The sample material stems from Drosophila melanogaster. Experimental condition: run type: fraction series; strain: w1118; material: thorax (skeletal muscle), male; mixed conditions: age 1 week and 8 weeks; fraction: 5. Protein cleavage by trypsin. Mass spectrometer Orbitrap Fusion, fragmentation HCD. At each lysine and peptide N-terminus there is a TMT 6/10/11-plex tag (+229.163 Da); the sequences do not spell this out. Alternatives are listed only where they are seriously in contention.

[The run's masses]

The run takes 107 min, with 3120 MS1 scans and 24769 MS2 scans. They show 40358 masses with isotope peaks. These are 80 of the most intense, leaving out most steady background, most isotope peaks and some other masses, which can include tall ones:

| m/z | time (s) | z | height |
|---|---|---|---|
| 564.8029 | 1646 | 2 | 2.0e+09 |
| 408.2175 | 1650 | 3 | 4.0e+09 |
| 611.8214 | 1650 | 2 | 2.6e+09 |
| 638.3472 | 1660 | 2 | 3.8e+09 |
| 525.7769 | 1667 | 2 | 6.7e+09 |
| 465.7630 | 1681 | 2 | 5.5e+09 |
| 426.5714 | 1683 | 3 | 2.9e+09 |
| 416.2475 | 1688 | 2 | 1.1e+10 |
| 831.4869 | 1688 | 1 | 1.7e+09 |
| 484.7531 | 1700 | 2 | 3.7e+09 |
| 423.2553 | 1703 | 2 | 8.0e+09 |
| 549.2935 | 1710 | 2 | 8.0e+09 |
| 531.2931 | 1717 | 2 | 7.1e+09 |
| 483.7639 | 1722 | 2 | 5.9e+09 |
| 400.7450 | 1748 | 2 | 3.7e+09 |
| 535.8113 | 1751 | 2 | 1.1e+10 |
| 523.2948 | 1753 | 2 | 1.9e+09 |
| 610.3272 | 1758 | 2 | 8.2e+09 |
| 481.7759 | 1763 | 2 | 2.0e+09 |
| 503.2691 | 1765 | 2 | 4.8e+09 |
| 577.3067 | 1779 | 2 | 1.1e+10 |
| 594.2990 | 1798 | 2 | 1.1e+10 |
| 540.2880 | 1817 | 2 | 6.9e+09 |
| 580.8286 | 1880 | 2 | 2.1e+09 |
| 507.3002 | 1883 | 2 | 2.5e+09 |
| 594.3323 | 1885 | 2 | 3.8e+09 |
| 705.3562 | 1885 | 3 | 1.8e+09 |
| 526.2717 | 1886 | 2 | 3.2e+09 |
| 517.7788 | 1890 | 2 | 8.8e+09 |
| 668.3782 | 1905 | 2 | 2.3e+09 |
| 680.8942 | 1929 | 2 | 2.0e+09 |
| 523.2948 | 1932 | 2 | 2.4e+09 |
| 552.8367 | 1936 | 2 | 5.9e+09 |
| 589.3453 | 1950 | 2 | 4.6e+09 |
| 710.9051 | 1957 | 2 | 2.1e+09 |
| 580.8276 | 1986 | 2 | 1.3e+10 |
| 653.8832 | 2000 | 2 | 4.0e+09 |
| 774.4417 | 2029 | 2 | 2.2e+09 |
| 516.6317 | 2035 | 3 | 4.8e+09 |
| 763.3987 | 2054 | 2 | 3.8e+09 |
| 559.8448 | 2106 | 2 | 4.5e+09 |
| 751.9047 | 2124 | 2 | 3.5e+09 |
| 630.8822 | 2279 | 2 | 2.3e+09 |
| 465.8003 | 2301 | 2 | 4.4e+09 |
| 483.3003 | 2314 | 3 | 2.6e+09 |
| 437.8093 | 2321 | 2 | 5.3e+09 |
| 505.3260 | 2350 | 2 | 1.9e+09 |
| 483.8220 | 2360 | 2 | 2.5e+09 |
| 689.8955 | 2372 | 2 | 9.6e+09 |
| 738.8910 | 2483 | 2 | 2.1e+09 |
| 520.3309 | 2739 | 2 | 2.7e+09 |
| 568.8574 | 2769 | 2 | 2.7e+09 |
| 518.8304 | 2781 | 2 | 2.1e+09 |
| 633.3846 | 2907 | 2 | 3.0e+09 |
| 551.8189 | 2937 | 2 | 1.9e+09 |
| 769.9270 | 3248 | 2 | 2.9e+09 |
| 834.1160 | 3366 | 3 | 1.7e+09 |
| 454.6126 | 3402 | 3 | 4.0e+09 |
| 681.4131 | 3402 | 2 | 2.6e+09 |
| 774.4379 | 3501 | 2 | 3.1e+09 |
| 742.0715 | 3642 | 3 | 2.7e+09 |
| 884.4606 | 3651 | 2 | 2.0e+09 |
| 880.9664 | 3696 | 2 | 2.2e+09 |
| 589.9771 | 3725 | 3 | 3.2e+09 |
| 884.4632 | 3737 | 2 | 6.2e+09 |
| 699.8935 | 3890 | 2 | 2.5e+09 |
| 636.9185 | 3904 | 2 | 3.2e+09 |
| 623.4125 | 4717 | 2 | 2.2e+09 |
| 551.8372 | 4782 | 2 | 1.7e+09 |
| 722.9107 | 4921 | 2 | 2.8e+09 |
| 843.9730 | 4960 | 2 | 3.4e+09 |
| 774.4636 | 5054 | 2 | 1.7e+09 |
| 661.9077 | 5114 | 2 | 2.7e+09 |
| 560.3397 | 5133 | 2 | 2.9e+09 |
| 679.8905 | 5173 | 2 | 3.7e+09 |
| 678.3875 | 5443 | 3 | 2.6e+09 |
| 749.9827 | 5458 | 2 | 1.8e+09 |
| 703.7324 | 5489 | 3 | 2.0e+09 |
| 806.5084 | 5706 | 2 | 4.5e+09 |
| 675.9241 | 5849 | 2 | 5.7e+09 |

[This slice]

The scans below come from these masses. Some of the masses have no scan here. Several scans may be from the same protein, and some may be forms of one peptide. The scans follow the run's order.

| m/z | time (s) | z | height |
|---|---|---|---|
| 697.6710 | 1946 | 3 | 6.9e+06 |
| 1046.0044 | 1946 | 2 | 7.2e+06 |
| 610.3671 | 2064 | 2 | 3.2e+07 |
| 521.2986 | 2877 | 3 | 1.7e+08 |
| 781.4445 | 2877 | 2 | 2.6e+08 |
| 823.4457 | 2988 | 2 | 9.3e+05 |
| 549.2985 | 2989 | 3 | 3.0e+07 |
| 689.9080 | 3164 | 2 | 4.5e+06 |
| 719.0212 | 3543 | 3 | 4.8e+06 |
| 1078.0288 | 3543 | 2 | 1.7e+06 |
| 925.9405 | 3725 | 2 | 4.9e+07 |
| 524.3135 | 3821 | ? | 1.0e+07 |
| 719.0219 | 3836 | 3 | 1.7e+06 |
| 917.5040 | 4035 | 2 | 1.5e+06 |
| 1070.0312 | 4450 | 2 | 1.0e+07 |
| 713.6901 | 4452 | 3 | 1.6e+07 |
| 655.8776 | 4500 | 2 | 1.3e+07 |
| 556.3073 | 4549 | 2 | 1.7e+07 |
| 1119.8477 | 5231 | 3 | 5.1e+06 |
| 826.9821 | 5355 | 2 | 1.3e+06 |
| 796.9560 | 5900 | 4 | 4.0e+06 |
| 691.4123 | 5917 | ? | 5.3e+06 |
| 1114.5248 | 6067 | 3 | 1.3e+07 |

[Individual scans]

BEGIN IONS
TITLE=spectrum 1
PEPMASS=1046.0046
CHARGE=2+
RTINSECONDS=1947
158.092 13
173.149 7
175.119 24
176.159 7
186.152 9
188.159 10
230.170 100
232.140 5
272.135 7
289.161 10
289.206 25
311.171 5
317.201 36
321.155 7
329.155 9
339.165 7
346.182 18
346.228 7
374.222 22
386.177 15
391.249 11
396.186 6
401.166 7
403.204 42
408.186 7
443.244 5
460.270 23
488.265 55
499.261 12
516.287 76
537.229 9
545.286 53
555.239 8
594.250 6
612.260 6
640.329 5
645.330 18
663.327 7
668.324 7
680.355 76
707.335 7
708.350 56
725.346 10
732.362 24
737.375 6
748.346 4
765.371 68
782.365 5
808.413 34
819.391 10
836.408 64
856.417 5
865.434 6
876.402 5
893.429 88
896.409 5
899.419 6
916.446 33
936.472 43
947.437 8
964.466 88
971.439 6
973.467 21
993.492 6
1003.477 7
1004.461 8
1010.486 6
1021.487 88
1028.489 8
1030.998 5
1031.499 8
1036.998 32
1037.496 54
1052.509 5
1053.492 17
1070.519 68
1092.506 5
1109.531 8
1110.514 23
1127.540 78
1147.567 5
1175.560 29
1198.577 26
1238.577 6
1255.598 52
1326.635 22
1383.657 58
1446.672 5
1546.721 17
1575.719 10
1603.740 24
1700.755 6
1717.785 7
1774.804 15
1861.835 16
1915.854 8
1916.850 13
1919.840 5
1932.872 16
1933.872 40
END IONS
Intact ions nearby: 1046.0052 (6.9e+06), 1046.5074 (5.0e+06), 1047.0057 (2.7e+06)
Ion assignments: y1-NH3 158.092 | y1 175.119 | tag ion 230.170 | y2 232.140 | y3-NH3 272.135 | y3 289.161 | a1 289.206 | b1 317.201 | y4-NH3 329.155 | PGPS internal 339.165 | y4 346.182 | a2 346.228 | b2 374.222 | y5-NH3 386.177 | PSSE internal 401.166 | y5 403.204 | a3 460.270 | b3 488.265 | y6-NH3 499.261 | y6 516.287 | b4 545.286 | PGPSSE internal 555.239 | y7 645.330 | a5 680.355 | b5 708.350 | y8 732.362 | a6 737.375 | b6-NH3 748.346 | b6 765.371 | a7 808.413 | y9 819.391 | b7 836.408 | a8 865.434 | b8-NH3 876.402 | b8 893.429 | y10-NH3 899.419 | y10 916.446 | a9 936.472 | b9-NH3 947.437 | b9 964.466 | y11 973.467 | a10 993.492 | b10-H2O 1003.477 | b10-NH3 1004.461 | b10 1021.487 | precursor-H2O²⁺ 1036.998 | precursor-NH3²⁺ 1037.496 | y12-H2O 1052.509 | y12-NH3 1053.492 | y12 1070.519 | y13-H2O 1109.531 | y13-NH3 1110.514 | y13 1127.540 | a12 1147.567 | b12 1175.560 | y14 1198.577 | y15-NH3 1238.577 | y15 1255.598 | y16 1326.635 | y17 1383.657 | b15 1446.672 | y18 1546.721 | b16 1575.719 | y19 1603.740 | y20-NH3 1700.755 | y20 1717.785 | y21 1774.804
Candidate peptides:
1. SGNGYGAGAGPGPSSELGGGGR 0.99
From: Arouser, isoform A (aru, Q8IPW1)

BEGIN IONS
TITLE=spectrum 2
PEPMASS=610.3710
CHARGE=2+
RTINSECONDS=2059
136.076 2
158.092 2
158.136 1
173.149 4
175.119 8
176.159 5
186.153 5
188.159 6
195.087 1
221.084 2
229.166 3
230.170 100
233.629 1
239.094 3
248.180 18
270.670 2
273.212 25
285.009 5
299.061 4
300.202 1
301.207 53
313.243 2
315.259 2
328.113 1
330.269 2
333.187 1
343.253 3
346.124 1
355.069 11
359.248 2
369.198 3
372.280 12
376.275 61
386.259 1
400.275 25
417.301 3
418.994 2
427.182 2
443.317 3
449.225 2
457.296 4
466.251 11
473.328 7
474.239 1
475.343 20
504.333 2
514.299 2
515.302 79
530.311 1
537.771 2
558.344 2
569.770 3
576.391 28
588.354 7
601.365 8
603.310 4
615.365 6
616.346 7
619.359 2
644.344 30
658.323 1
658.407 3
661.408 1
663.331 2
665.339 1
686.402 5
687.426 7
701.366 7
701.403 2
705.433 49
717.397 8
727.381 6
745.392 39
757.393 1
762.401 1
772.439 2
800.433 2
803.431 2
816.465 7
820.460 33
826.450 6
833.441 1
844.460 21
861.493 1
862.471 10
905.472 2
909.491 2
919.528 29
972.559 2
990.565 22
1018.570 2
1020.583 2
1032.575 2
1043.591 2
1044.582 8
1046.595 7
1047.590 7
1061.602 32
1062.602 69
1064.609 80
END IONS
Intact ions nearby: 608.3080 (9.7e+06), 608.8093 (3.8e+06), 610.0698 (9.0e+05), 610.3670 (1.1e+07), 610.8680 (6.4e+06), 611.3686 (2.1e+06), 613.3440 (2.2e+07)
Ion assignments: tag ion 230.170 | a1 273.212 | b1 301.207 | DET-H2O internal 328.113 | DET internal 346.124 | y1-NH3 359.248 | a2 372.280 | y1 376.275 | b2 400.275 | y2 475.343 | b3 515.302 | y3 576.391 | precursor-H2O²⁺ 601.365 | a4 616.346 | b4 644.344 | y4-H2O 687.426 | y4 705.433 | a5 717.397 | b5-H2O 727.381 | b5 745.392 | y5-NH3 803.431 | a6 816.465 | y5 820.460 | b6-H2O 826.450 | b6 844.460 | y6 919.528
Candidate peptides:
1. AVDETVK 0.90
From: Protein unc-13 homolog 4B (stac, Q9VBY8)

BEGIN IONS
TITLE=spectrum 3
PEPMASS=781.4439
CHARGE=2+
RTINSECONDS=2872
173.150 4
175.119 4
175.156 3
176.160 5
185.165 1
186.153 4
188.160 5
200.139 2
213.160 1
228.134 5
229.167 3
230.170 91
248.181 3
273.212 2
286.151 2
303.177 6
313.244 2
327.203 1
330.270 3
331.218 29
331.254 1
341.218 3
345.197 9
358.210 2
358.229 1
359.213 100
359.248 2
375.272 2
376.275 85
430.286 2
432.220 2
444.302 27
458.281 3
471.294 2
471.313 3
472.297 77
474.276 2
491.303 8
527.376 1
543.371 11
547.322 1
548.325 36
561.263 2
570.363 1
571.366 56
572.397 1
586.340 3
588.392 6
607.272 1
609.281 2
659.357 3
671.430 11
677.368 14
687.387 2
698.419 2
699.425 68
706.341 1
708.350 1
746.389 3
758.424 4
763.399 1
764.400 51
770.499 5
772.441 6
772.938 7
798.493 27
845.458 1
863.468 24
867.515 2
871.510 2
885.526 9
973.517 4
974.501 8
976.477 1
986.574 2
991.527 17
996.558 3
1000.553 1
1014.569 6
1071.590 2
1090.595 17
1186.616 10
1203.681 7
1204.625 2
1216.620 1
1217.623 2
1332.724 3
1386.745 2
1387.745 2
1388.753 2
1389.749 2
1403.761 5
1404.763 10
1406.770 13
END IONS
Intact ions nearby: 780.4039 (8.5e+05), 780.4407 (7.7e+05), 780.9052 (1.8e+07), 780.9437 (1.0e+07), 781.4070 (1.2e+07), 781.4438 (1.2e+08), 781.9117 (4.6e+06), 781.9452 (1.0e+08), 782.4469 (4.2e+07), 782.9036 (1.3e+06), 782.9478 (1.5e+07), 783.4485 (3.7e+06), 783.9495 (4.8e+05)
Ion assignments: IV-CO internal 185.165 | VQ-CO internal 200.139 | IV internal 213.160 | VQ internal 228.134 | tag ion 230.170 | VQV internal 327.203 | a1 331.218 | IVQ internal 341.218 | b1 359.213 | y1-NH3 359.248 | y1 376.275 | a2 444.302 | b2 472.297 | y2-NH3 474.276 | y2 491.303 | a3 543.371 | y3 548.325 | b3 571.366 | y4-H2O 659.357 | a4 671.430 | y4 677.368 | b4 699.425 | y5-H2O 746.389 | y5 764.400 | a5 770.499 | precursor-H2O²⁺ 772.441 | precursor-NH3²⁺ 772.938 | b5 798.493 | y6-H2O 845.458 | y6 863.468 | b6-H2O 867.515 | b6 885.526 | y7-H2O 973.517 | y7-NH3 974.501 | a7 986.574 | y7 991.527 | b7-H2O 996.558 | b7 1014.569 | b8 1071.590 | y8 1090.595 | b9 1186.616 | y9 1203.681
Candidate peptides:
1. EIVQVSEGDK 0.99
From: Uncharacterized protein, isoform B (CT19744, A0A0B4K6I6)
Likely also present: DIQTALEEEQR (2+, m/z 780.91): y1 175.119 | y2 303.177 | y3 432.220 | b2 458.281 | y4 561.263 | b3 586.340 | b4 687.387 | b5 758.424 | b6 871.510 | b7 1000.553 | y10 1216.620

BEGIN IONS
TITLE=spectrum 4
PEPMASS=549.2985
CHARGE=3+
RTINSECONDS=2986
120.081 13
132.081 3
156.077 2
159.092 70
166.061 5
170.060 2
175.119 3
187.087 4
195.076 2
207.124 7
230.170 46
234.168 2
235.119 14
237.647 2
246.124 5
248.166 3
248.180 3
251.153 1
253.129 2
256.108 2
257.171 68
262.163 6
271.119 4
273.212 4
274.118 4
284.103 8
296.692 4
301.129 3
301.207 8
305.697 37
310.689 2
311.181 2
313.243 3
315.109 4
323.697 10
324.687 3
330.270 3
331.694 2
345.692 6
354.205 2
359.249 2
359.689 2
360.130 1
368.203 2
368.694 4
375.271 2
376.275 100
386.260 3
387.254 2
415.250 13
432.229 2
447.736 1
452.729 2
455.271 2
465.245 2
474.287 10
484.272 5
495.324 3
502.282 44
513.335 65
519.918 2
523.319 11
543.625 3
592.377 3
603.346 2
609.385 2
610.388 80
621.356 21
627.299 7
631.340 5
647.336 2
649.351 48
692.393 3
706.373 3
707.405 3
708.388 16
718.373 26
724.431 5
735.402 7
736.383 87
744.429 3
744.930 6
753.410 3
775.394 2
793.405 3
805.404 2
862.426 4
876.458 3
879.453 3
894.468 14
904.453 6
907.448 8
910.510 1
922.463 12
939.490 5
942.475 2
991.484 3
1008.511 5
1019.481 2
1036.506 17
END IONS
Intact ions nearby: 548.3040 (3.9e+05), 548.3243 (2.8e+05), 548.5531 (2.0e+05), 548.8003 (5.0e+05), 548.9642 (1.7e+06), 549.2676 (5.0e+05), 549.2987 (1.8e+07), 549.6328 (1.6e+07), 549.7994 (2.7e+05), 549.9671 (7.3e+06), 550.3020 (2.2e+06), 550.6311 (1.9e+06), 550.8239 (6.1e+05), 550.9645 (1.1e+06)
Ion assignments: Imm-F 120.081 | Imm-W 159.092 | PH-CO internal 207.124 | tag ion 230.170 | PH internal 235.119 | SW-CO internal 246.124 | SW-H2O internal 256.108 | y2²⁺ 257.171 | a1 273.212 | SW internal 274.118 | WN internal 301.129 | b1 301.207 | y3²⁺ 305.697 | y4-NH3²⁺ 354.205 | y1-NH3 359.249 | y1 376.275 | a2 387.254 | b2 415.250 | a3 474.287 | b3-H2O 484.272 | y2-H2O 495.324 | b3 502.282 | y2 513.335 | precursor-NH3³⁺ 543.625 | y3-H2O 592.377 | y3 610.388 | a4 621.356 | b9-NH3²⁺ 627.299 | b4-H2O 631.340 | b4 649.351 | y4-NH3 707.405 | a5 708.388 | b5-H2O 718.373 | y4 724.431 | b5 736.383 | a6 894.468 | b6-H2O 904.453 | y5 910.510 | b6 922.463 | a7 1008.511 | b7-NH3 1019.481 | b7 1036.506
Candidate peptides:
1. ANSFSWNPHK 0.99
From: LP10922p (Dmel\CG5618, Q9VPH6)

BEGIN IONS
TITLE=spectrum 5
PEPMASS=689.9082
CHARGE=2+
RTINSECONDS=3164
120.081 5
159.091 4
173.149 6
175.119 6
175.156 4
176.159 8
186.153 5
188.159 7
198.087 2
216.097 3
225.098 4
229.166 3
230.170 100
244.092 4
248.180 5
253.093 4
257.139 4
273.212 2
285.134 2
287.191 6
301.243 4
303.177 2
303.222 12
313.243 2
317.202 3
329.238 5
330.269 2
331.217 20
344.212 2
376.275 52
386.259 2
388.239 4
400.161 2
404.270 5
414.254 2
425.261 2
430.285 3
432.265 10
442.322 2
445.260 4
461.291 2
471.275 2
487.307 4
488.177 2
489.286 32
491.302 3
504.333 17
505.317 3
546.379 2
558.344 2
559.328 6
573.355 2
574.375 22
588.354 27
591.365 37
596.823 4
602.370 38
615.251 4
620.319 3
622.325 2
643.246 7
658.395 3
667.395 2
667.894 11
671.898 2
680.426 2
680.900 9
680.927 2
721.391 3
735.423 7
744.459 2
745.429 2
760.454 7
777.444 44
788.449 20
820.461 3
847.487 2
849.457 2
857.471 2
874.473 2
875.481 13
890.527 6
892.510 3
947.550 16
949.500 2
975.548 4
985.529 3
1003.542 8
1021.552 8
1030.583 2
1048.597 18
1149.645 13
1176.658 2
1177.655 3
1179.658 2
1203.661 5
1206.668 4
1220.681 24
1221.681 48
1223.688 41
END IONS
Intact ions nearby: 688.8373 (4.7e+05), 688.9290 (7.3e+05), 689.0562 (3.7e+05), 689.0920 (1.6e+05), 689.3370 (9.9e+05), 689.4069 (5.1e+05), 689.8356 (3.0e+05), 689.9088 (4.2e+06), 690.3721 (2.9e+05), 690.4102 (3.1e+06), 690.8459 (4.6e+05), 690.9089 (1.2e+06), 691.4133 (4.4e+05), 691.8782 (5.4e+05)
Ion assignments: Imm-W 159.091 | SQ-H2O internal 198.087 | SQ internal 216.097 | tag ion 230.170 | a1 303.222 | b1 331.217 | y1 376.275 | a2 404.270 | b2-H2O 414.254 | b2 432.265 | a3 461.291 | b3-H2O 471.275 | y2-NH3 487.307 | b3 489.286 | y2 504.333 | y3-H2O 573.355 | a4 574.375 | y3 591.365 | b4 602.370 | precursor-H2O²⁺ 680.900 | a5 760.454 | y4 777.444 | b5 788.449 | a6 847.487 | b6-H2O 857.471 | b6 875.481 | y5 890.527 | y6 947.550 | a7 975.548 | b7-H2O 985.529 | b7 1003.542 | y7-H2O 1030.583 | y7 1048.597
Candidate peptides:
1. TTGIWSQK 0.99
From: Arouser, isoform A (aru, Q8IPW1)

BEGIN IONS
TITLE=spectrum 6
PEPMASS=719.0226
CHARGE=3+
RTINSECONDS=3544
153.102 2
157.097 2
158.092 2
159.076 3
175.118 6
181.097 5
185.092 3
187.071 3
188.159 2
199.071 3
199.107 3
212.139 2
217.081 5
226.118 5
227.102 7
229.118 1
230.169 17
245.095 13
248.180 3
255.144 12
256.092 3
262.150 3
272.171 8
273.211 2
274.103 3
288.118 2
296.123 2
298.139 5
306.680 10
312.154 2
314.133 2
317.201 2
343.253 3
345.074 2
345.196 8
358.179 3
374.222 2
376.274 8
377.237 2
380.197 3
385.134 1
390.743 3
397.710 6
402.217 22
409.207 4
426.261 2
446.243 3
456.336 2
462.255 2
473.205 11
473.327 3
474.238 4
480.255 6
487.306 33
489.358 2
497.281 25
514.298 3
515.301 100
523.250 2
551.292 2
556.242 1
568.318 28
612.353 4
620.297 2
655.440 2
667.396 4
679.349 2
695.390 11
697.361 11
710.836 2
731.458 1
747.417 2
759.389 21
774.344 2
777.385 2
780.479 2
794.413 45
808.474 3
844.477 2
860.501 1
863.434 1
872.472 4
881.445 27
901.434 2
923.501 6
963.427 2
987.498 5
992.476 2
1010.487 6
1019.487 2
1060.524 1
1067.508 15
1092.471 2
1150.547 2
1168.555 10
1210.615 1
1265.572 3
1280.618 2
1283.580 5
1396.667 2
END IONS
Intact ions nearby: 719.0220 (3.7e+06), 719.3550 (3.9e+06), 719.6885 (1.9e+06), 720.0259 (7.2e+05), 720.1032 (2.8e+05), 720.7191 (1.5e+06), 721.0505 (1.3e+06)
Ion assignments: SP-CO internal 157.097 | y1-NH3 158.092 | TG internal 159.076 | y1 175.118 | SP internal 185.092 | GE internal 187.071 | DT-H2O internal 199.071 | PE-CO internal 199.107 | DT internal 217.081 | PQ internal 226.118 | PE internal 227.102 | LD internal 229.118 | tag ion 230.169 | PM[Oxidation] internal 245.095 | y2-NH3 255.144 | DTG-H2O internal 256.092 | y2 272.171 | DTG internal 274.103 | TGE internal 288.118 | ESP-H2O internal 296.123 | PEA internal 298.139 | ESP internal 314.133 | a1 317.201 | b1 345.196 | IPM[Oxidation] internal 358.179 | a2 374.222 | y7²⁺ 397.710 | b2 402.217 | PM[Oxidation]LD internal 473.205 | y4-NH3 480.255 | a3 487.306 | y4 497.281 | b3 515.301 | PEAPQ internal 523.250 | y5-NH3 551.292 | y5 568.318 | b4 612.353 | y6-H2O 679.349 | b5-CH4SO 695.390 | y6 697.361 | b5 759.389 | y7-NH3 777.385 | y7 794.413 | b6-CH4SO 808.474 | a6 844.477 | y8-H2O 863.434 | b6 872.472 | y8 881.445 | b7-CH4SO 923.501 | b7 987.498 | y9-H2O 992.476 | y9 1010.487 | y10 1067.508 | y11-H2O 1150.547 | y11 1168.555 | b10-CH4SO 1210.615 | y12-H2O 1265.572 | y12 1283.580 | y13 1396.667
Candidate peptides:
1. DGIPM[Oxidation]LDTGESPEAPQPR 0.99
From: V-type proton ATPase subunit a (Vha100-1, Q86M57)

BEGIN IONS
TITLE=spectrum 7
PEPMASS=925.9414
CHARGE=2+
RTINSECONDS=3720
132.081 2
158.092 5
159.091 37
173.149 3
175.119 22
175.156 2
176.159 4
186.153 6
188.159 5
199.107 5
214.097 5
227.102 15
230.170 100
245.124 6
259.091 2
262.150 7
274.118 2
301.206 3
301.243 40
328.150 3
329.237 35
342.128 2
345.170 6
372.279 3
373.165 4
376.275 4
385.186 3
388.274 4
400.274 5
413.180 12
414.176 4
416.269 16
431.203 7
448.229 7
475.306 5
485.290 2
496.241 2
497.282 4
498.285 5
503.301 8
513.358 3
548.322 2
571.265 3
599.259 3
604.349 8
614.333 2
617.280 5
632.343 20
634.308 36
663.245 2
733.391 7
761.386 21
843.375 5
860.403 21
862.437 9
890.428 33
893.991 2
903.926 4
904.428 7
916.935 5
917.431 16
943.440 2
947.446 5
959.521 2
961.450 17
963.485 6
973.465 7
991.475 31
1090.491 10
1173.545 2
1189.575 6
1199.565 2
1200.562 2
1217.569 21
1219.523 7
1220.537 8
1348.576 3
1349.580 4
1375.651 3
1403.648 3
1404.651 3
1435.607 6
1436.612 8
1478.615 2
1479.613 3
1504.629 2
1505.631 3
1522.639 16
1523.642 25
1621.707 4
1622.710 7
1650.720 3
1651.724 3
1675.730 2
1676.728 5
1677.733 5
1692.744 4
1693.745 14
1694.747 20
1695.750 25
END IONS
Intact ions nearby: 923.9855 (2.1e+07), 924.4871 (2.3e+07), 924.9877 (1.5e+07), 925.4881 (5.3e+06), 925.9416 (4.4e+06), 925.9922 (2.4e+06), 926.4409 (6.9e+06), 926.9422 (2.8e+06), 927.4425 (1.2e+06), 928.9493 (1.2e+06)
Ion assignments: y1-NH3 158.092 | Imm-W 159.091 | y1 175.119 | TP internal 199.107 | PE internal 227.102 | tag ion 230.170 | y2-NH3 245.124 | EE internal 259.091 | y2 262.150 | WS internal 274.118 | a1 301.243 | ETP internal 328.150 | b1 329.237 | WW-CO internal 345.170 | WW internal 373.165 | a2 388.274 | PEW internal 413.180 | b2 416.269 | y3-NH3 431.203 | y3 448.229 | a3 475.306 | b3-H2O 485.290 | b3 503.301 | PEWW internal 599.259 | a4 604.349 | b4-H2O 614.333 | y4-NH3 617.280 | b4 632.343 | y4 634.308 | a5 733.391 | b5 761.386 | y6-NH3 843.375 | y6 860.403 | a6 862.437 | b6 890.428 | precursor-H2O²⁺ 916.935 | precursor-NH3²⁺ 917.431 | y7-H2O 943.440 | y7 961.450 | a7 963.485 | b7-H2O 973.465 | b7 991.475 | y8 1090.491 | a9 1189.575 | b9-H2O 1199.565 | b9-H2O 13C 1200.562 | b9 1217.569 | y10 1348.576 | y10 13C 1349.580 | a10 1375.651 | b10 1403.648 | b10 13C 1404.651 | y11 1435.607 | y11 13C 1436.612 | y12-H2O 1504.629 | y12-H2O 13C 1505.631 | y12 1522.639 | y12 13C 1523.642
Candidate peptides:
1. VSSEEETPEWWSR 0.99
From: LP10922p (Dmel\CG5618, Q9VPH6)

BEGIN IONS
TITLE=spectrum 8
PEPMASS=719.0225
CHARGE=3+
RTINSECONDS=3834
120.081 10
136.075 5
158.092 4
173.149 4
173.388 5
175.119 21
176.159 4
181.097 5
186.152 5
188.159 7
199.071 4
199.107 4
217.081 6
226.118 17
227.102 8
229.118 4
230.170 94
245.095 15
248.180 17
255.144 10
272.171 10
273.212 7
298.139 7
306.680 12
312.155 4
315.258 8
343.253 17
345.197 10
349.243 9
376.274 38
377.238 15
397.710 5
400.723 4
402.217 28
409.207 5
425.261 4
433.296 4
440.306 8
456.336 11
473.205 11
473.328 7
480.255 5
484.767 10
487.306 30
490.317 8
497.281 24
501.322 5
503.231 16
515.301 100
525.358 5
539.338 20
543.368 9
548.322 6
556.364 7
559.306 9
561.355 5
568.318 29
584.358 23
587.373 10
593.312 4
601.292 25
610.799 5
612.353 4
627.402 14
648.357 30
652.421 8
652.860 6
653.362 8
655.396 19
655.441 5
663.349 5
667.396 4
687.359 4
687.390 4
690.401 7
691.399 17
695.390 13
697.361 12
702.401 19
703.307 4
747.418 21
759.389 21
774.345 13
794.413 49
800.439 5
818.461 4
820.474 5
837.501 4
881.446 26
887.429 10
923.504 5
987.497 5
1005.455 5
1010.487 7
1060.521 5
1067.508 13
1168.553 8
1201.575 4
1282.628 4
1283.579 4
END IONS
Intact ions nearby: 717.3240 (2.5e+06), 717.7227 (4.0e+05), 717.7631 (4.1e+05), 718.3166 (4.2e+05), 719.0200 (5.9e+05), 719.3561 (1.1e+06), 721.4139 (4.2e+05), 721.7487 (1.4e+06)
Same precursor as scan 6, but 5 min later. The peaks in common include that scan's y6, y7, y7²⁺, y8, y9, y10, y11 and y12.
Ion assignments: y1-NH3 158.092 | y1 175.119 | tag ion 230.170 | y2-NH3 255.144 | y2 272.171 | PEA internal 298.139 | b1 345.197 | y7²⁺ 397.710 | b2 402.217 | PM[Oxidation]LD internal 473.205 | y4-NH3 480.255 | a3 487.306 | y4 497.281 | b3 515.301 | y5 568.318 | a4 584.358 | b4 612.353 | b5-CH4SO 695.390 | y6 697.361 | b5 759.389 | y7 794.413 | y8 881.446 | b7-CH4SO 923.504 | b7 987.497 | y9 1010.487 | y10 1067.508 | y11 1168.553 | y12 1283.579
Candidate peptides:
1. DGIPM[Oxidation]LDTGESPEAPQPR 0.99
From: V-type proton ATPase subunit a (Vha100-1, Q86M57)

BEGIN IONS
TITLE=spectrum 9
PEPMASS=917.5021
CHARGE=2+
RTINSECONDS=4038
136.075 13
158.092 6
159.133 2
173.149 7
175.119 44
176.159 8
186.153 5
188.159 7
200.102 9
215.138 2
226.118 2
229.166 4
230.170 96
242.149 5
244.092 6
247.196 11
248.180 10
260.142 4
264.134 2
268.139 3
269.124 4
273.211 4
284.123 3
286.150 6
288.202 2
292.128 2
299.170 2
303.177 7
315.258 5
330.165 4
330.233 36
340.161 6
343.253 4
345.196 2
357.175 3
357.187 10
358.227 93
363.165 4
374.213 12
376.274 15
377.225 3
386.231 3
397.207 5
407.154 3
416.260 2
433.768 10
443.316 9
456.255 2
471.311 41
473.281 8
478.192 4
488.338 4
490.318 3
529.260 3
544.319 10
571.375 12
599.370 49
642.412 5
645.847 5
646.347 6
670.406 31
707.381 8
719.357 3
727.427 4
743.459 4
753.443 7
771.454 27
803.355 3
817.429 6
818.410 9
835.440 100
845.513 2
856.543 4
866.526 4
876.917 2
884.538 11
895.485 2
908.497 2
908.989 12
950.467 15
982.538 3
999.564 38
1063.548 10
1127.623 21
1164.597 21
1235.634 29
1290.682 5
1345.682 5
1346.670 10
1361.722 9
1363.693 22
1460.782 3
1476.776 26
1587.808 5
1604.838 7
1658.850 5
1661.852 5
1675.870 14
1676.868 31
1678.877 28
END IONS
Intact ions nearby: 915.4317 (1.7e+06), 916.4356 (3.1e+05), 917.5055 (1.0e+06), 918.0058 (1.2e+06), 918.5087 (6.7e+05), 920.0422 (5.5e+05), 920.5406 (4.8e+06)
Ion assignments: Imm-Y 136.075 | y1-NH3 158.092 | y1 175.119 | QA internal 200.102 | TL internal 215.138 | tag ion 230.170 | LQ internal 242.149 | DQ internal 244.092 | QY-CO internal 264.134 | y2-NH3 286.150 | QY internal 292.128 | VAQ internal 299.170 | y2 303.177 | TLD internal 330.165 | a1 330.233 | LDQ internal 357.175 | y3-NH3 357.187 | b1 358.227 | QYA internal 363.165 | y3 374.213 | DQY internal 407.154 | a2 443.316 | y4-NH3 456.255 | b2 471.311 | y4 473.281 | DQYA internal 478.192 | y5 544.319 | a3 571.375 | b3 599.370 | a4 642.412 | b4 670.406 | y6 707.381 | a5 743.459 | b5-H2O 753.443 | b5 771.454 | y7-NH3 818.410 | y7 835.440 | a6 856.543 | b6-H2O 866.526 | b6 884.538 | precursor-H2O²⁺ 908.497 | precursor-NH3²⁺ 908.989 | y8 950.467 | b7-NH3 982.538 | b7 999.564 | y9 1063.548 | b8 1127.623 | y10 1164.597 | y11 1235.634 | b9 1290.682 | y12-H2O 1345.682 | y12-NH3 1346.670 | b10 1361.722 | y12 1363.693 | b11 1460.782 | y13 1476.776
Candidate peptides:
1. QLQATLDQYAVAQR 0.99
From: Paramyosin, short form (Prm, P35416)

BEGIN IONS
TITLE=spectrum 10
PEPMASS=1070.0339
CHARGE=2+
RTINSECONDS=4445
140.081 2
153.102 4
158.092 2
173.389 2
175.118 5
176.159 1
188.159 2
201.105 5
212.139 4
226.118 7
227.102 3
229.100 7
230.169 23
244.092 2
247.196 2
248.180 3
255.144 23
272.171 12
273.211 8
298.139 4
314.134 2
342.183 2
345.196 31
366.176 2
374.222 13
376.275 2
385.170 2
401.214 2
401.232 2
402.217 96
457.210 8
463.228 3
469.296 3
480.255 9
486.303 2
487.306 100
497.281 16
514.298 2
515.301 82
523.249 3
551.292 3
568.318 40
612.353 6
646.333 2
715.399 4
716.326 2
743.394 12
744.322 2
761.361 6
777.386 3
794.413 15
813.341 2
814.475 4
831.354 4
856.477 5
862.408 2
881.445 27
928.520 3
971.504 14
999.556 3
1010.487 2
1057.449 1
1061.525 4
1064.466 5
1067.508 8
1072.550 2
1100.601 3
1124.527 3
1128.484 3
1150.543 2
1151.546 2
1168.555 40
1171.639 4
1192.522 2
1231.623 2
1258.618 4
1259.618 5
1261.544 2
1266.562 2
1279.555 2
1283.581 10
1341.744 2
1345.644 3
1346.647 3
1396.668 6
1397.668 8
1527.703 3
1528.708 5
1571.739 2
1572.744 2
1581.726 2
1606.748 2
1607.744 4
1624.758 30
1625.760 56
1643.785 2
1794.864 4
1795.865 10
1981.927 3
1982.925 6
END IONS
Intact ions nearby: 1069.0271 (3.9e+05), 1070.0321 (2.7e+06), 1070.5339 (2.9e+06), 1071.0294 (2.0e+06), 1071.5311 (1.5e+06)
Relative to scan 8, the neutral mass is about 15.99 Da lighter. Recurring here: that scan's y4, y5, y7, y8, y9, y10, y11 and y12. Moved by the same mass: scan 8's b5 to 743.394, b7 to 971.504.
Ion assignments: y1-NH3 158.092 | y1 175.118 | PM-CO internal 201.105 | PQ internal 226.118 | PE internal 227.102 | PM internal 229.100 | tag ion 230.169 | y2-NH3 255.144 | y2 272.171 | PEA internal 298.139 | ESP internal 314.134 | IPM internal 342.183 | b1 345.196 | a2 374.222 | SPEA internal 385.170 | b2 402.217 | PMLD internal 457.210 | y4-NH3 480.255 | a3 487.306 | y4 497.281 | b3 515.301 | PEAPQ internal 523.249 | y5-NH3 551.292 | y5 568.318 | b4 612.353 | a5 715.399 | b5 743.394 | y7-NH3 777.386 | y7 794.413 | b6 856.477 | y8 881.445 | b7 971.504 | y9 1010.487 | precursor-NH3²⁺ 1061.525 | y10 1067.508 | b8 1072.550 | y11-H2O 1150.543 | y11-H2O 13C 1151.546 | y11 1168.555 | b10 1258.618 | b10 13C 1259.618 | y12-NH3 1266.562 | y12 1283.581 | b11 1345.644 | b11 13C 1346.647 | y13 1396.668 | y13 13C 1397.668 | y14 1527.703 | y14 13C 1528.708 | b13 1571.739 | b13 13C 1572.744 | y15-H2O 1606.748 | y15-NH3 1607.744 | y15 1624.758 | y15 13C 1625.760 | y17 1794.864
Candidate peptides:
1. DGIPMLDTGESPEAPQPR 0.99
From: V-type proton ATPase subunit a (Vha100-1, Q86M57)

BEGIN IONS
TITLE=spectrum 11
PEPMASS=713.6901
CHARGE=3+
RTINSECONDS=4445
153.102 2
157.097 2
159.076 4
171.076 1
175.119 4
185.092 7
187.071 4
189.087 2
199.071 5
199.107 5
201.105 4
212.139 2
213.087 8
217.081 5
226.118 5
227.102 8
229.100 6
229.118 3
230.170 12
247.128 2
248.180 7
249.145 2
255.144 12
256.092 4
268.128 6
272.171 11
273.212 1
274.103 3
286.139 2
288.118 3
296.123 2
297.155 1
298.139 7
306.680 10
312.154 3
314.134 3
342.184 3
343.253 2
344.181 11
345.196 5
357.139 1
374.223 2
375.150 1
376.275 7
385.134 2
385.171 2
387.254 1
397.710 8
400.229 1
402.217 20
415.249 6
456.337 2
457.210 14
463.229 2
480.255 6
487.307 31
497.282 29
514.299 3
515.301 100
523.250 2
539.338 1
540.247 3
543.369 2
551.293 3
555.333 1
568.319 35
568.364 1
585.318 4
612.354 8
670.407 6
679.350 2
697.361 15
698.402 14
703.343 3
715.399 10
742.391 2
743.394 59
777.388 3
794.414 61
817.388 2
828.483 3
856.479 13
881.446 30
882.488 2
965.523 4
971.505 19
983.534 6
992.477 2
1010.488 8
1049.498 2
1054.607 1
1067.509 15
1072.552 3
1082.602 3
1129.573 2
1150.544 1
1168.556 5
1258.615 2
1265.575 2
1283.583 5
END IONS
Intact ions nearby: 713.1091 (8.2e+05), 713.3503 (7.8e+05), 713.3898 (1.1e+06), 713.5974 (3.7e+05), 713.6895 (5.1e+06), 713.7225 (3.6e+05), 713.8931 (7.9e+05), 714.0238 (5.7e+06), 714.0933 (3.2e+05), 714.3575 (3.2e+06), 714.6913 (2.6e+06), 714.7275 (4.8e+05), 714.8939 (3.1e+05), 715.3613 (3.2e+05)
The same neutral mass as scan 10, at another charge and at about the same time. The peaks in common include that scan's y4, y5, y7, y8, y9, y10, y11 and y12.
Ion assignments: SP-CO internal 157.097 | TG internal 159.076 | y1 175.119 | SP internal 185.092 | GE internal 187.071 | DT-CO internal 189.087 | DT-H2O internal 199.071 | PE-CO internal 199.107 | PM-CO internal 201.105 | DT internal 217.081 | PQ internal 226.118 | PE internal 227.102 | PM internal 229.100 | LD internal 229.118 | tag ion 230.170 | y4²⁺ 249.145 | y2-NH3 255.144 | DTG-H2O internal 256.092 | y2 272.171 | DTG internal 274.103 | TGE internal 288.118 | ESP-H2O internal 296.123 | APQ internal 297.155 | PEA internal 298.139 | ESP internal 314.134 | IPM internal 342.184 | b1 345.196 | a2 374.223 | TGES internal 375.150 | SPEA internal 385.171 | y7²⁺ 397.710 | y3 400.229 | b2 402.217 | PMLD internal 457.210 | y4-NH3 480.255 | a3 487.307 | y4 497.282 | b3 515.301 | PEAPQ internal 523.250 | y5-NH3 551.293 | y5 568.319 | b4 612.354 | y6-H2O 679.350 | y6 697.361 | a5 715.399 | b5 743.394 | y7-NH3 777.388 | y7 794.414 | a6 828.483 | b6 856.479 | y8 881.446 | b7 971.505 | y9-H2O 992.477 | y9 1010.488 | y10-H2O 1049.498 | y10 1067.509 | b8 1072.552 | b9 1129.573 | y11-H2O 1150.544 | y11 1168.556 | b10 1258.615 | y12-H2O 1265.575 | y12 1283.583
Candidate peptides:
1. DGIPMLDTGESPEAPQPR 0.99
From: V-type proton ATPase subunit a (Vha100-1, Q86M57)

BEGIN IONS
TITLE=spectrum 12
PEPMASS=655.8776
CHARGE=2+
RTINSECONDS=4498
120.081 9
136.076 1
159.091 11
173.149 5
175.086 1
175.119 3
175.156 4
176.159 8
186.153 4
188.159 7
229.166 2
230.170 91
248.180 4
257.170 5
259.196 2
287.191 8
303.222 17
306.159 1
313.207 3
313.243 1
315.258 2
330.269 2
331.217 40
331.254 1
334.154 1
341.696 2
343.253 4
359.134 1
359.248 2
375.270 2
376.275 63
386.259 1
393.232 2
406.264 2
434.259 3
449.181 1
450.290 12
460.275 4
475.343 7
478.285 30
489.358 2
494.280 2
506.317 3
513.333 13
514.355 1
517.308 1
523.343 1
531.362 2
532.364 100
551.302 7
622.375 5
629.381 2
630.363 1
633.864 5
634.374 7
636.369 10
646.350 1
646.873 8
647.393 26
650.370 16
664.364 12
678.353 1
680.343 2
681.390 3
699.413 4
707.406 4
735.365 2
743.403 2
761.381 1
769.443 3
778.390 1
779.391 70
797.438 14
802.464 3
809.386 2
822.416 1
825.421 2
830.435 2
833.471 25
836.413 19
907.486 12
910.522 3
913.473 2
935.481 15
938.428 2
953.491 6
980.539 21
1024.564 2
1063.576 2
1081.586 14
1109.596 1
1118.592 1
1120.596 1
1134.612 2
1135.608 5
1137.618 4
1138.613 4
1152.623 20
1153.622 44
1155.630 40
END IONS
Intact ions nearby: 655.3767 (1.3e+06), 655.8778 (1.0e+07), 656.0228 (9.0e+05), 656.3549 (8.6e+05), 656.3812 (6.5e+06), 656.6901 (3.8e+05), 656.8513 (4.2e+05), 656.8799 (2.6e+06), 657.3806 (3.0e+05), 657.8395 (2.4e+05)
Ion assignments: Imm-F 120.081 | Imm-W 159.091 | tag ion 230.170 | a1 303.222 | FW-CO internal 306.159 | b1 331.217 | FW internal 334.154 | WDG internal 359.134 | y1-NH3 359.248 | y1 376.275 | FWD internal 449.181 | a2 450.290 | b2-H2O 460.275 | y2 475.343 | b2 478.285 | y3-H2O 514.355 | y3 532.364 | y4-H2O 629.381 | y4-NH3 630.363 | a3 636.369 | b3-H2O 646.350 | precursor-H2O²⁺ 646.873 | y4 647.393 | b3 664.364 | b4-H2O 761.381 | b4 779.391 | y5 833.471 | b5 836.413 | a6 907.486 | b6 935.481 | y6 980.539
Candidate peptides:
1. TFWDGVK 0.99
From: Protein unc-13 homolog 4B (stac, Q9VBY8)

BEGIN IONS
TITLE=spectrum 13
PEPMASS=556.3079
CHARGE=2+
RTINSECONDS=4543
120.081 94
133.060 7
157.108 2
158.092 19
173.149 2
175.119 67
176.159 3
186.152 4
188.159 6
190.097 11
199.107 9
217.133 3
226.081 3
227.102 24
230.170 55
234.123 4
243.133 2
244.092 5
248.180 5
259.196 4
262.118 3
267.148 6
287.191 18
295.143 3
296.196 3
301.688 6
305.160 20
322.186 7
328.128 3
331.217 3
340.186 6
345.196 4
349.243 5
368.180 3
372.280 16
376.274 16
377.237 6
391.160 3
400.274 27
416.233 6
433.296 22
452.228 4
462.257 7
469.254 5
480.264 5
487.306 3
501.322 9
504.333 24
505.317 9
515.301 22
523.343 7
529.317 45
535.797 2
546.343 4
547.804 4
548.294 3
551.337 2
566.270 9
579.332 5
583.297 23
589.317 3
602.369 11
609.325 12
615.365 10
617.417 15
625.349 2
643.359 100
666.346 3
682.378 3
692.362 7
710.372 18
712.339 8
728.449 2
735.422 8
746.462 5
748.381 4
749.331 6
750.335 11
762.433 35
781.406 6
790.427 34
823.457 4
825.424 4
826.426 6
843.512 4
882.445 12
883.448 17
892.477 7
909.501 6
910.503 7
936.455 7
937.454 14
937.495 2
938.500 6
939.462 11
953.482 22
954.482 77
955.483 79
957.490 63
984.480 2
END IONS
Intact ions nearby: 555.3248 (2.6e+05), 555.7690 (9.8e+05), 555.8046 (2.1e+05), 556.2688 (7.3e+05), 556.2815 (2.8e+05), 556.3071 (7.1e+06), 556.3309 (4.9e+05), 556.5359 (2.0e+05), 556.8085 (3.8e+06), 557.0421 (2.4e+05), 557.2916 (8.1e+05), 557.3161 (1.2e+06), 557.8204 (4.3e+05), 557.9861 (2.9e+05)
Ion assignments: Imm-F 120.081 | y1-H2O 157.108 | y1-NH3 158.092 | y1 175.119 | tag ion 230.170 | a1 259.196 | b1 287.191 | y2-NH3 305.160 | y2 322.186 | a2 372.280 | ENF internal 391.160 | b2 400.274 | y3-NH3 452.228 | y3 469.254 | a3 501.322 | b3 529.317 | y4-NH3 566.270 | y4 583.297 | a4 615.365 | b4-H2O 625.349 | b4 643.359 | y5 712.339 | a5 762.433 | b5 790.427 | y6 825.424 | a6 909.501 | b6 937.495
Candidate peptides:
1. GIENFFR 0.99
From: GH15894p (cg2736, Q9W0X1)

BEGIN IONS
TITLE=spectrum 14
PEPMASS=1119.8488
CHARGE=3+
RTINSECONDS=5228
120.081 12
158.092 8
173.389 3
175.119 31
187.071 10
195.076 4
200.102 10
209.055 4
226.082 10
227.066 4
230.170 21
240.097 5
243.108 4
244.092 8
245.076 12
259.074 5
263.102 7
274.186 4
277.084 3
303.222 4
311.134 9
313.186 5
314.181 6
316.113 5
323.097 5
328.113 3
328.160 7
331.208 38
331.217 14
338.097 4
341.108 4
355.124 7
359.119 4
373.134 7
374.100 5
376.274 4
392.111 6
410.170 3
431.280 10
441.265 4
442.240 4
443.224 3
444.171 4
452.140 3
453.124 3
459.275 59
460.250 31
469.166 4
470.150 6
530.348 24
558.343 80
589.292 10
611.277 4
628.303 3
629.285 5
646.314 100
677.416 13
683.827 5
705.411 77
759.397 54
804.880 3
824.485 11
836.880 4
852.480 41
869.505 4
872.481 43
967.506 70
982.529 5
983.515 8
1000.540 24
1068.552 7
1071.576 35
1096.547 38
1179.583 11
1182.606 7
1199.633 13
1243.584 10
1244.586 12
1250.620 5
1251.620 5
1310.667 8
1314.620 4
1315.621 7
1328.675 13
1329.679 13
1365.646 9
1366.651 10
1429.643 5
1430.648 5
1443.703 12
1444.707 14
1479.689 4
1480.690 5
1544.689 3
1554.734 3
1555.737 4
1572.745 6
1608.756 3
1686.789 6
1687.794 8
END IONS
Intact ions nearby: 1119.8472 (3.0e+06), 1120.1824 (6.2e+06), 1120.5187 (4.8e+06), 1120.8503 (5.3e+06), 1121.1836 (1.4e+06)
Ion assignments: Imm-F 120.081 | y1-NH3 158.092 | y1 175.119 | AD internal 187.071 | QA internal 200.102 | NE-H2O internal 226.082 | DE-H2O internal 227.066 | tag ion 230.170 | NQ internal 243.108 | NE internal 244.092 | DE internal 245.076 | EM[Oxidation]-H2O internal 259.074 | FD internal 263.102 | y2 274.186 | EM[Oxidation] internal 277.084 | a1 303.222 | AQL internal 313.186 | y3-NH3 314.181 | GEE internal 316.113 | QAQ internal 328.160 | y3 331.208 | b1 331.217 | NED-H2O internal 341.108 | DEQ-H2O internal 355.124 | NED internal 359.119 | DEQ internal 373.134 | DEM[Oxidation]-H2O internal 374.100 | DEM[Oxidation] internal 392.111 | FFD internal 410.170 | a2 431.280 | b2-H2O 441.265 | y4-H2O 442.240 | y4-NH3 443.224 | DEQA internal 444.171 | b2 459.275 | y4 460.250 | a3 530.348 | b3 558.343 | y5 589.292 | y6-H2O 628.303 | y6-NH3 629.285 | y6 646.314 | a4 677.416 | b4 705.411 | y7 759.397 | a5 824.485 | b5 852.480 | y8 872.481 | b6 967.506 | y9-H2O 982.529 | y9-NH3 983.515 | y9 1000.540 | a7 1068.552 | y10 1071.576 | b7 1096.547 | b8-CH4SO 1179.583 | y11-NH3 1182.606 | y11 1199.633 | b8 1243.584 | b8 13C 1244.586 | b9-CH4SO 1250.620 | b9-CH4SO 13C 1251.620 | y12-H2O 1310.667 | b9 1314.620 | y12 1328.675 | y12 13C 1329.679 | b10-CH4SO 1365.646 | b10-CH4SO 13C 1366.651 | b10 1429.643 | b10 13C 1430.648 | y13 1443.703 | y13 13C 1444.707 | b11-CH4SO 1479.689 | b11-CH4SO 13C 1480.690 | y14-H2O 1554.734 | y14-H2O 13C 1555.737 | y14 1572.745 | y15 1686.789 | y15 13C 1687.794
Candidate peptides:
1. TQVFFDEM[Oxidation]ADNQNEDEQAQLLGEEGVR 0.99
From: V-type proton ATPase subunit a (Vha100-1, Q86M57)

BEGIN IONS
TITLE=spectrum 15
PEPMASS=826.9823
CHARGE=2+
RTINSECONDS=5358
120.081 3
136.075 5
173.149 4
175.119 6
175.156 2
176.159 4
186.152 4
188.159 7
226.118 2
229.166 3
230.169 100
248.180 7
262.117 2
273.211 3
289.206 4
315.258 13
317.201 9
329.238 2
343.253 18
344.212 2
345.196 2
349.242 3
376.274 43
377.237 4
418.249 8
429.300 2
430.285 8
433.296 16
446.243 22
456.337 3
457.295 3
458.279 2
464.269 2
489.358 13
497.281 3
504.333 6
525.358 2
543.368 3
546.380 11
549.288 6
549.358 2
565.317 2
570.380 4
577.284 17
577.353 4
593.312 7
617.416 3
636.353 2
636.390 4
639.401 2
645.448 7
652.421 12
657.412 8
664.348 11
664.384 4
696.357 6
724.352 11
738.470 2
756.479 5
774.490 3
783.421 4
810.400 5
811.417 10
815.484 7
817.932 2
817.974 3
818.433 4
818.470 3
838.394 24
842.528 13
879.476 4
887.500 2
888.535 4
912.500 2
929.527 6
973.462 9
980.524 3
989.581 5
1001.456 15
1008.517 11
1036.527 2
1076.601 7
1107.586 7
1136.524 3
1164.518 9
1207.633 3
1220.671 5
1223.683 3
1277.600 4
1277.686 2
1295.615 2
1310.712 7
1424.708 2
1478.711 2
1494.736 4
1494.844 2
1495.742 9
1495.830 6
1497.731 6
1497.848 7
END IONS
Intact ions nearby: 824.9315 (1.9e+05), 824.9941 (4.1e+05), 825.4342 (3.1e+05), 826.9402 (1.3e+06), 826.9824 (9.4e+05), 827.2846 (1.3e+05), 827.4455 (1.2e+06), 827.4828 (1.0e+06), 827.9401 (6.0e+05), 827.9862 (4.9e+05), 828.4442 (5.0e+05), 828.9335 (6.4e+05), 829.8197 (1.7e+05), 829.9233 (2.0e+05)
Ion assignments: Imm-F 120.081 | tag ion 230.169 | a1 315.258 | b1 343.253 | y1 376.274 | b2 430.285 | y2 433.296 | y3 546.380 | a3 549.358 | b3 577.353 | a4 636.390 | y4 645.448 | b4 664.384 | y5-H2O 756.479 | y5 774.490 | precursor-H2O²⁺ 817.974 | precursor-NH3²⁺ 818.470 | b6 879.476 | y6 888.535 | a7 980.524 | y7 989.581 | b7 1008.517 | b8 1107.586 | b9 1220.671 | y9 1223.683 | b10 1277.686 | y10 1310.712
Candidate peptides:
1. ISFSTNEVLGK 0.99
From: non-specific serine/threonine protein kinase (Ire1, A8JR46)
Likely also present: SEMFNYYLK (2+, m/z 826.94): b2 446.243 | y2 489.358 | b3 577.284 | y3 652.421 | b4 724.352 | y4 815.484 | b5 838.394 | y5 929.527 | b6 1001.456 | y6 1076.601 | b7 1164.518 | y7 1207.633 | b8 1277.600

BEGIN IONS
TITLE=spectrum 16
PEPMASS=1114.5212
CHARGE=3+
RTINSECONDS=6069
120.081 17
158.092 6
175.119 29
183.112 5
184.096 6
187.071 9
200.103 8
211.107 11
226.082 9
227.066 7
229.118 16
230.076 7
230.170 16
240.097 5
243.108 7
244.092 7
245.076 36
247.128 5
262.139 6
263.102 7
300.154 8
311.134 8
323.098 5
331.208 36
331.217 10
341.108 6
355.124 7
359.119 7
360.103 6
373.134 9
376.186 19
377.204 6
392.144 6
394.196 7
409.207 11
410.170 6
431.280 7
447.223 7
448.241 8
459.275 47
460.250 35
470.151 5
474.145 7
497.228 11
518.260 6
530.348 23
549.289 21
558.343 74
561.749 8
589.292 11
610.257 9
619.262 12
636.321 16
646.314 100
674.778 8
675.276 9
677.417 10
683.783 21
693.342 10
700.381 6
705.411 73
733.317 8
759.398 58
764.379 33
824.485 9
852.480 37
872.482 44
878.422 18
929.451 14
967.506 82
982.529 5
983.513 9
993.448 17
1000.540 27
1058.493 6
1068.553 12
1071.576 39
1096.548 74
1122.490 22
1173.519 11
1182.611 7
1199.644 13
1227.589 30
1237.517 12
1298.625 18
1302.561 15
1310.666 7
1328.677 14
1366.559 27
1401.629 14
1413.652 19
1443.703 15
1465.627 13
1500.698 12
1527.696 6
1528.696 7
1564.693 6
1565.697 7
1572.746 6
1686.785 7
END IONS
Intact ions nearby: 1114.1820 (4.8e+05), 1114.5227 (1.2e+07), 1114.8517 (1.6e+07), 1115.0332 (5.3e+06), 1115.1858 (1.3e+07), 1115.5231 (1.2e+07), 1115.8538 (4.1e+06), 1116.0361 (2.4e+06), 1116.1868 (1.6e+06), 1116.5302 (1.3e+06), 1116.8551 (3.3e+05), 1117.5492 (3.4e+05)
Relative to scan 14, this peptide measures about 15.98 Da lighter. The peaks in common include that scan's y8, y9, y10, y11, y12, y13, y14 and y15. Shifted by that mass: that scan's b8 to 1227.589, b9 to 1298.625, b10 to 1413.652.
Ion assignments: Imm-F 120.081 | y1-NH3 158.092 | y1 175.119 | AD internal 187.071 | QA internal 200.103 | NE-H2O internal 226.082 | DE-H2O internal 227.066 | DN internal 230.076 | tag ion 230.170 | NQ internal 243.108 | NE internal 244.092 | DE internal 245.076 | FD internal 263.102 | LGE internal 300.154 | y3 331.208 | b1 331.217 | NED-H2O internal 341.108 | DEQ-H2O internal 355.124 | NED internal 359.119 | DEQ internal 373.134 | FDE internal 392.144 | FFD internal 410.170 | a2 431.280 | b2 459.275 | y4 460.250 | a3 530.348 | b3 558.343 | y5 589.292 | y6 646.314 | a4 677.417 | b4 705.411 | y7 759.398 | a5 824.485 | b5 852.480 | y8 872.482 | b6 967.506 | y9-H2O 982.529 | y9-NH3 983.513 | y9 1000.540 | a7 1068.553 | y10 1071.576 | b7 1096.548 | y11-NH3 1182.611 | y11 1199.644 | b8 1227.589 | b9 1298.625 | y12-H2O 1310.666 | y12 1328.677 | b10 1413.652 | y13 1443.703 | b11 1527.696 | b11 13C 1528.696 | y14 1572.746 | y15 1686.785
Candidate peptides:
1. TQVFFDEMADNQNEDEQAQLLGEEGVR 0.99
From: V-type proton ATPase subunit a (Vha100-1, Q86M57)

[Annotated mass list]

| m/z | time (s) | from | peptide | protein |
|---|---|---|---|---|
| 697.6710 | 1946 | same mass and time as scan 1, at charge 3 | SGNGYGAGAGPGPSSELGGGGR | aru |
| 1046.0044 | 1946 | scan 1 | SGNGYGAGAGPGPSSELGGGGR | aru |
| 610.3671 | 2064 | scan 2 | AVDETVK | stac |
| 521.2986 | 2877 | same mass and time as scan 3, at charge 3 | EIVQVSEGDK | Uncharacterized protein, isoform B (A0A0B4K6I6) |
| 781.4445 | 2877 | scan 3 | EIVQVSEGDK | Uncharacterized protein, isoform B (A0A0B4K6I6) |
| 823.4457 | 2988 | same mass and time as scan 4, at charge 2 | ANSFSWNPHK | LP10922p (Q9VPH6) |
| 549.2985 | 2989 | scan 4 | ANSFSWNPHK | LP10922p (Q9VPH6) |
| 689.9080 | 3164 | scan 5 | TTGIWSQK | aru |
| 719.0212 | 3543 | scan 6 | DGIPM[Oxidation]LDTGESPEAPQPR | Vha100-1 |
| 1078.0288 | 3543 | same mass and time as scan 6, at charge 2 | DGIPM[Oxidation]LDTGESPEAPQPR | Vha100-1 |
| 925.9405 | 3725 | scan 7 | VSSEEETPEWWSR | LP10922p (Q9VPH6) |
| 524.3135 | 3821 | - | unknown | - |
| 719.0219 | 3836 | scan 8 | DGIPM[Oxidation]LDTGESPEAPQPR | Vha100-1 |
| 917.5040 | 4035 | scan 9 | QLQATLDQYAVAQR | Prm |
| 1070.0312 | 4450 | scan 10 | DGIPMLDTGESPEAPQPR | Vha100-1 |
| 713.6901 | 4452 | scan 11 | DGIPMLDTGESPEAPQPR | Vha100-1 |
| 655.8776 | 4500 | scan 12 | TFWDGVK | stac |
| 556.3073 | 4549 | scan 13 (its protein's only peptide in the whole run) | GIENFFR | GH15894p (Q9W0X1) (rests on one peptide) |
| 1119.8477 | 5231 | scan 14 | TQVFFDEM[Oxidation]ADNQNEDEQAQLLGEEGVR | Vha100-1 |
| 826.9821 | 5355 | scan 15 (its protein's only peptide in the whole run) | ISFSTNEVLGK | Ire1 (rests on one peptide) |
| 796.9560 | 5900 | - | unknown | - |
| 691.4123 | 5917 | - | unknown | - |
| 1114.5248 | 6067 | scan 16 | TQVFFDEMADNQNEDEQAQLLGEEGVR | Vha100-1 |

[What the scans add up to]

- Scans 1 and 5: 2 peptides of Arouser, isoform A (aru, Q8IPW1). These scans cover residues 118-125 and 645-666 of its 805 residues.
- Scans 2 and 12: 2 peptides of Protein unc-13 homolog 4B (stac, Q9VBY8). These scans cover residues 441-447 and 697-703 of its 1153 residues.
- Scans 4 and 7: 2 peptides of LP10922p (Dmel\CG5618, Q9VPH6). These scans cover residues 304-313 and 433-445 of its 510 residues.
- Scans 6, 8, 10, 11, 14 and 16: 2 peptides of V-type proton ATPase subunit a (Vha100-1, Q86M57). These scans cover residues 75-92 and 135-161 of its 833 residues.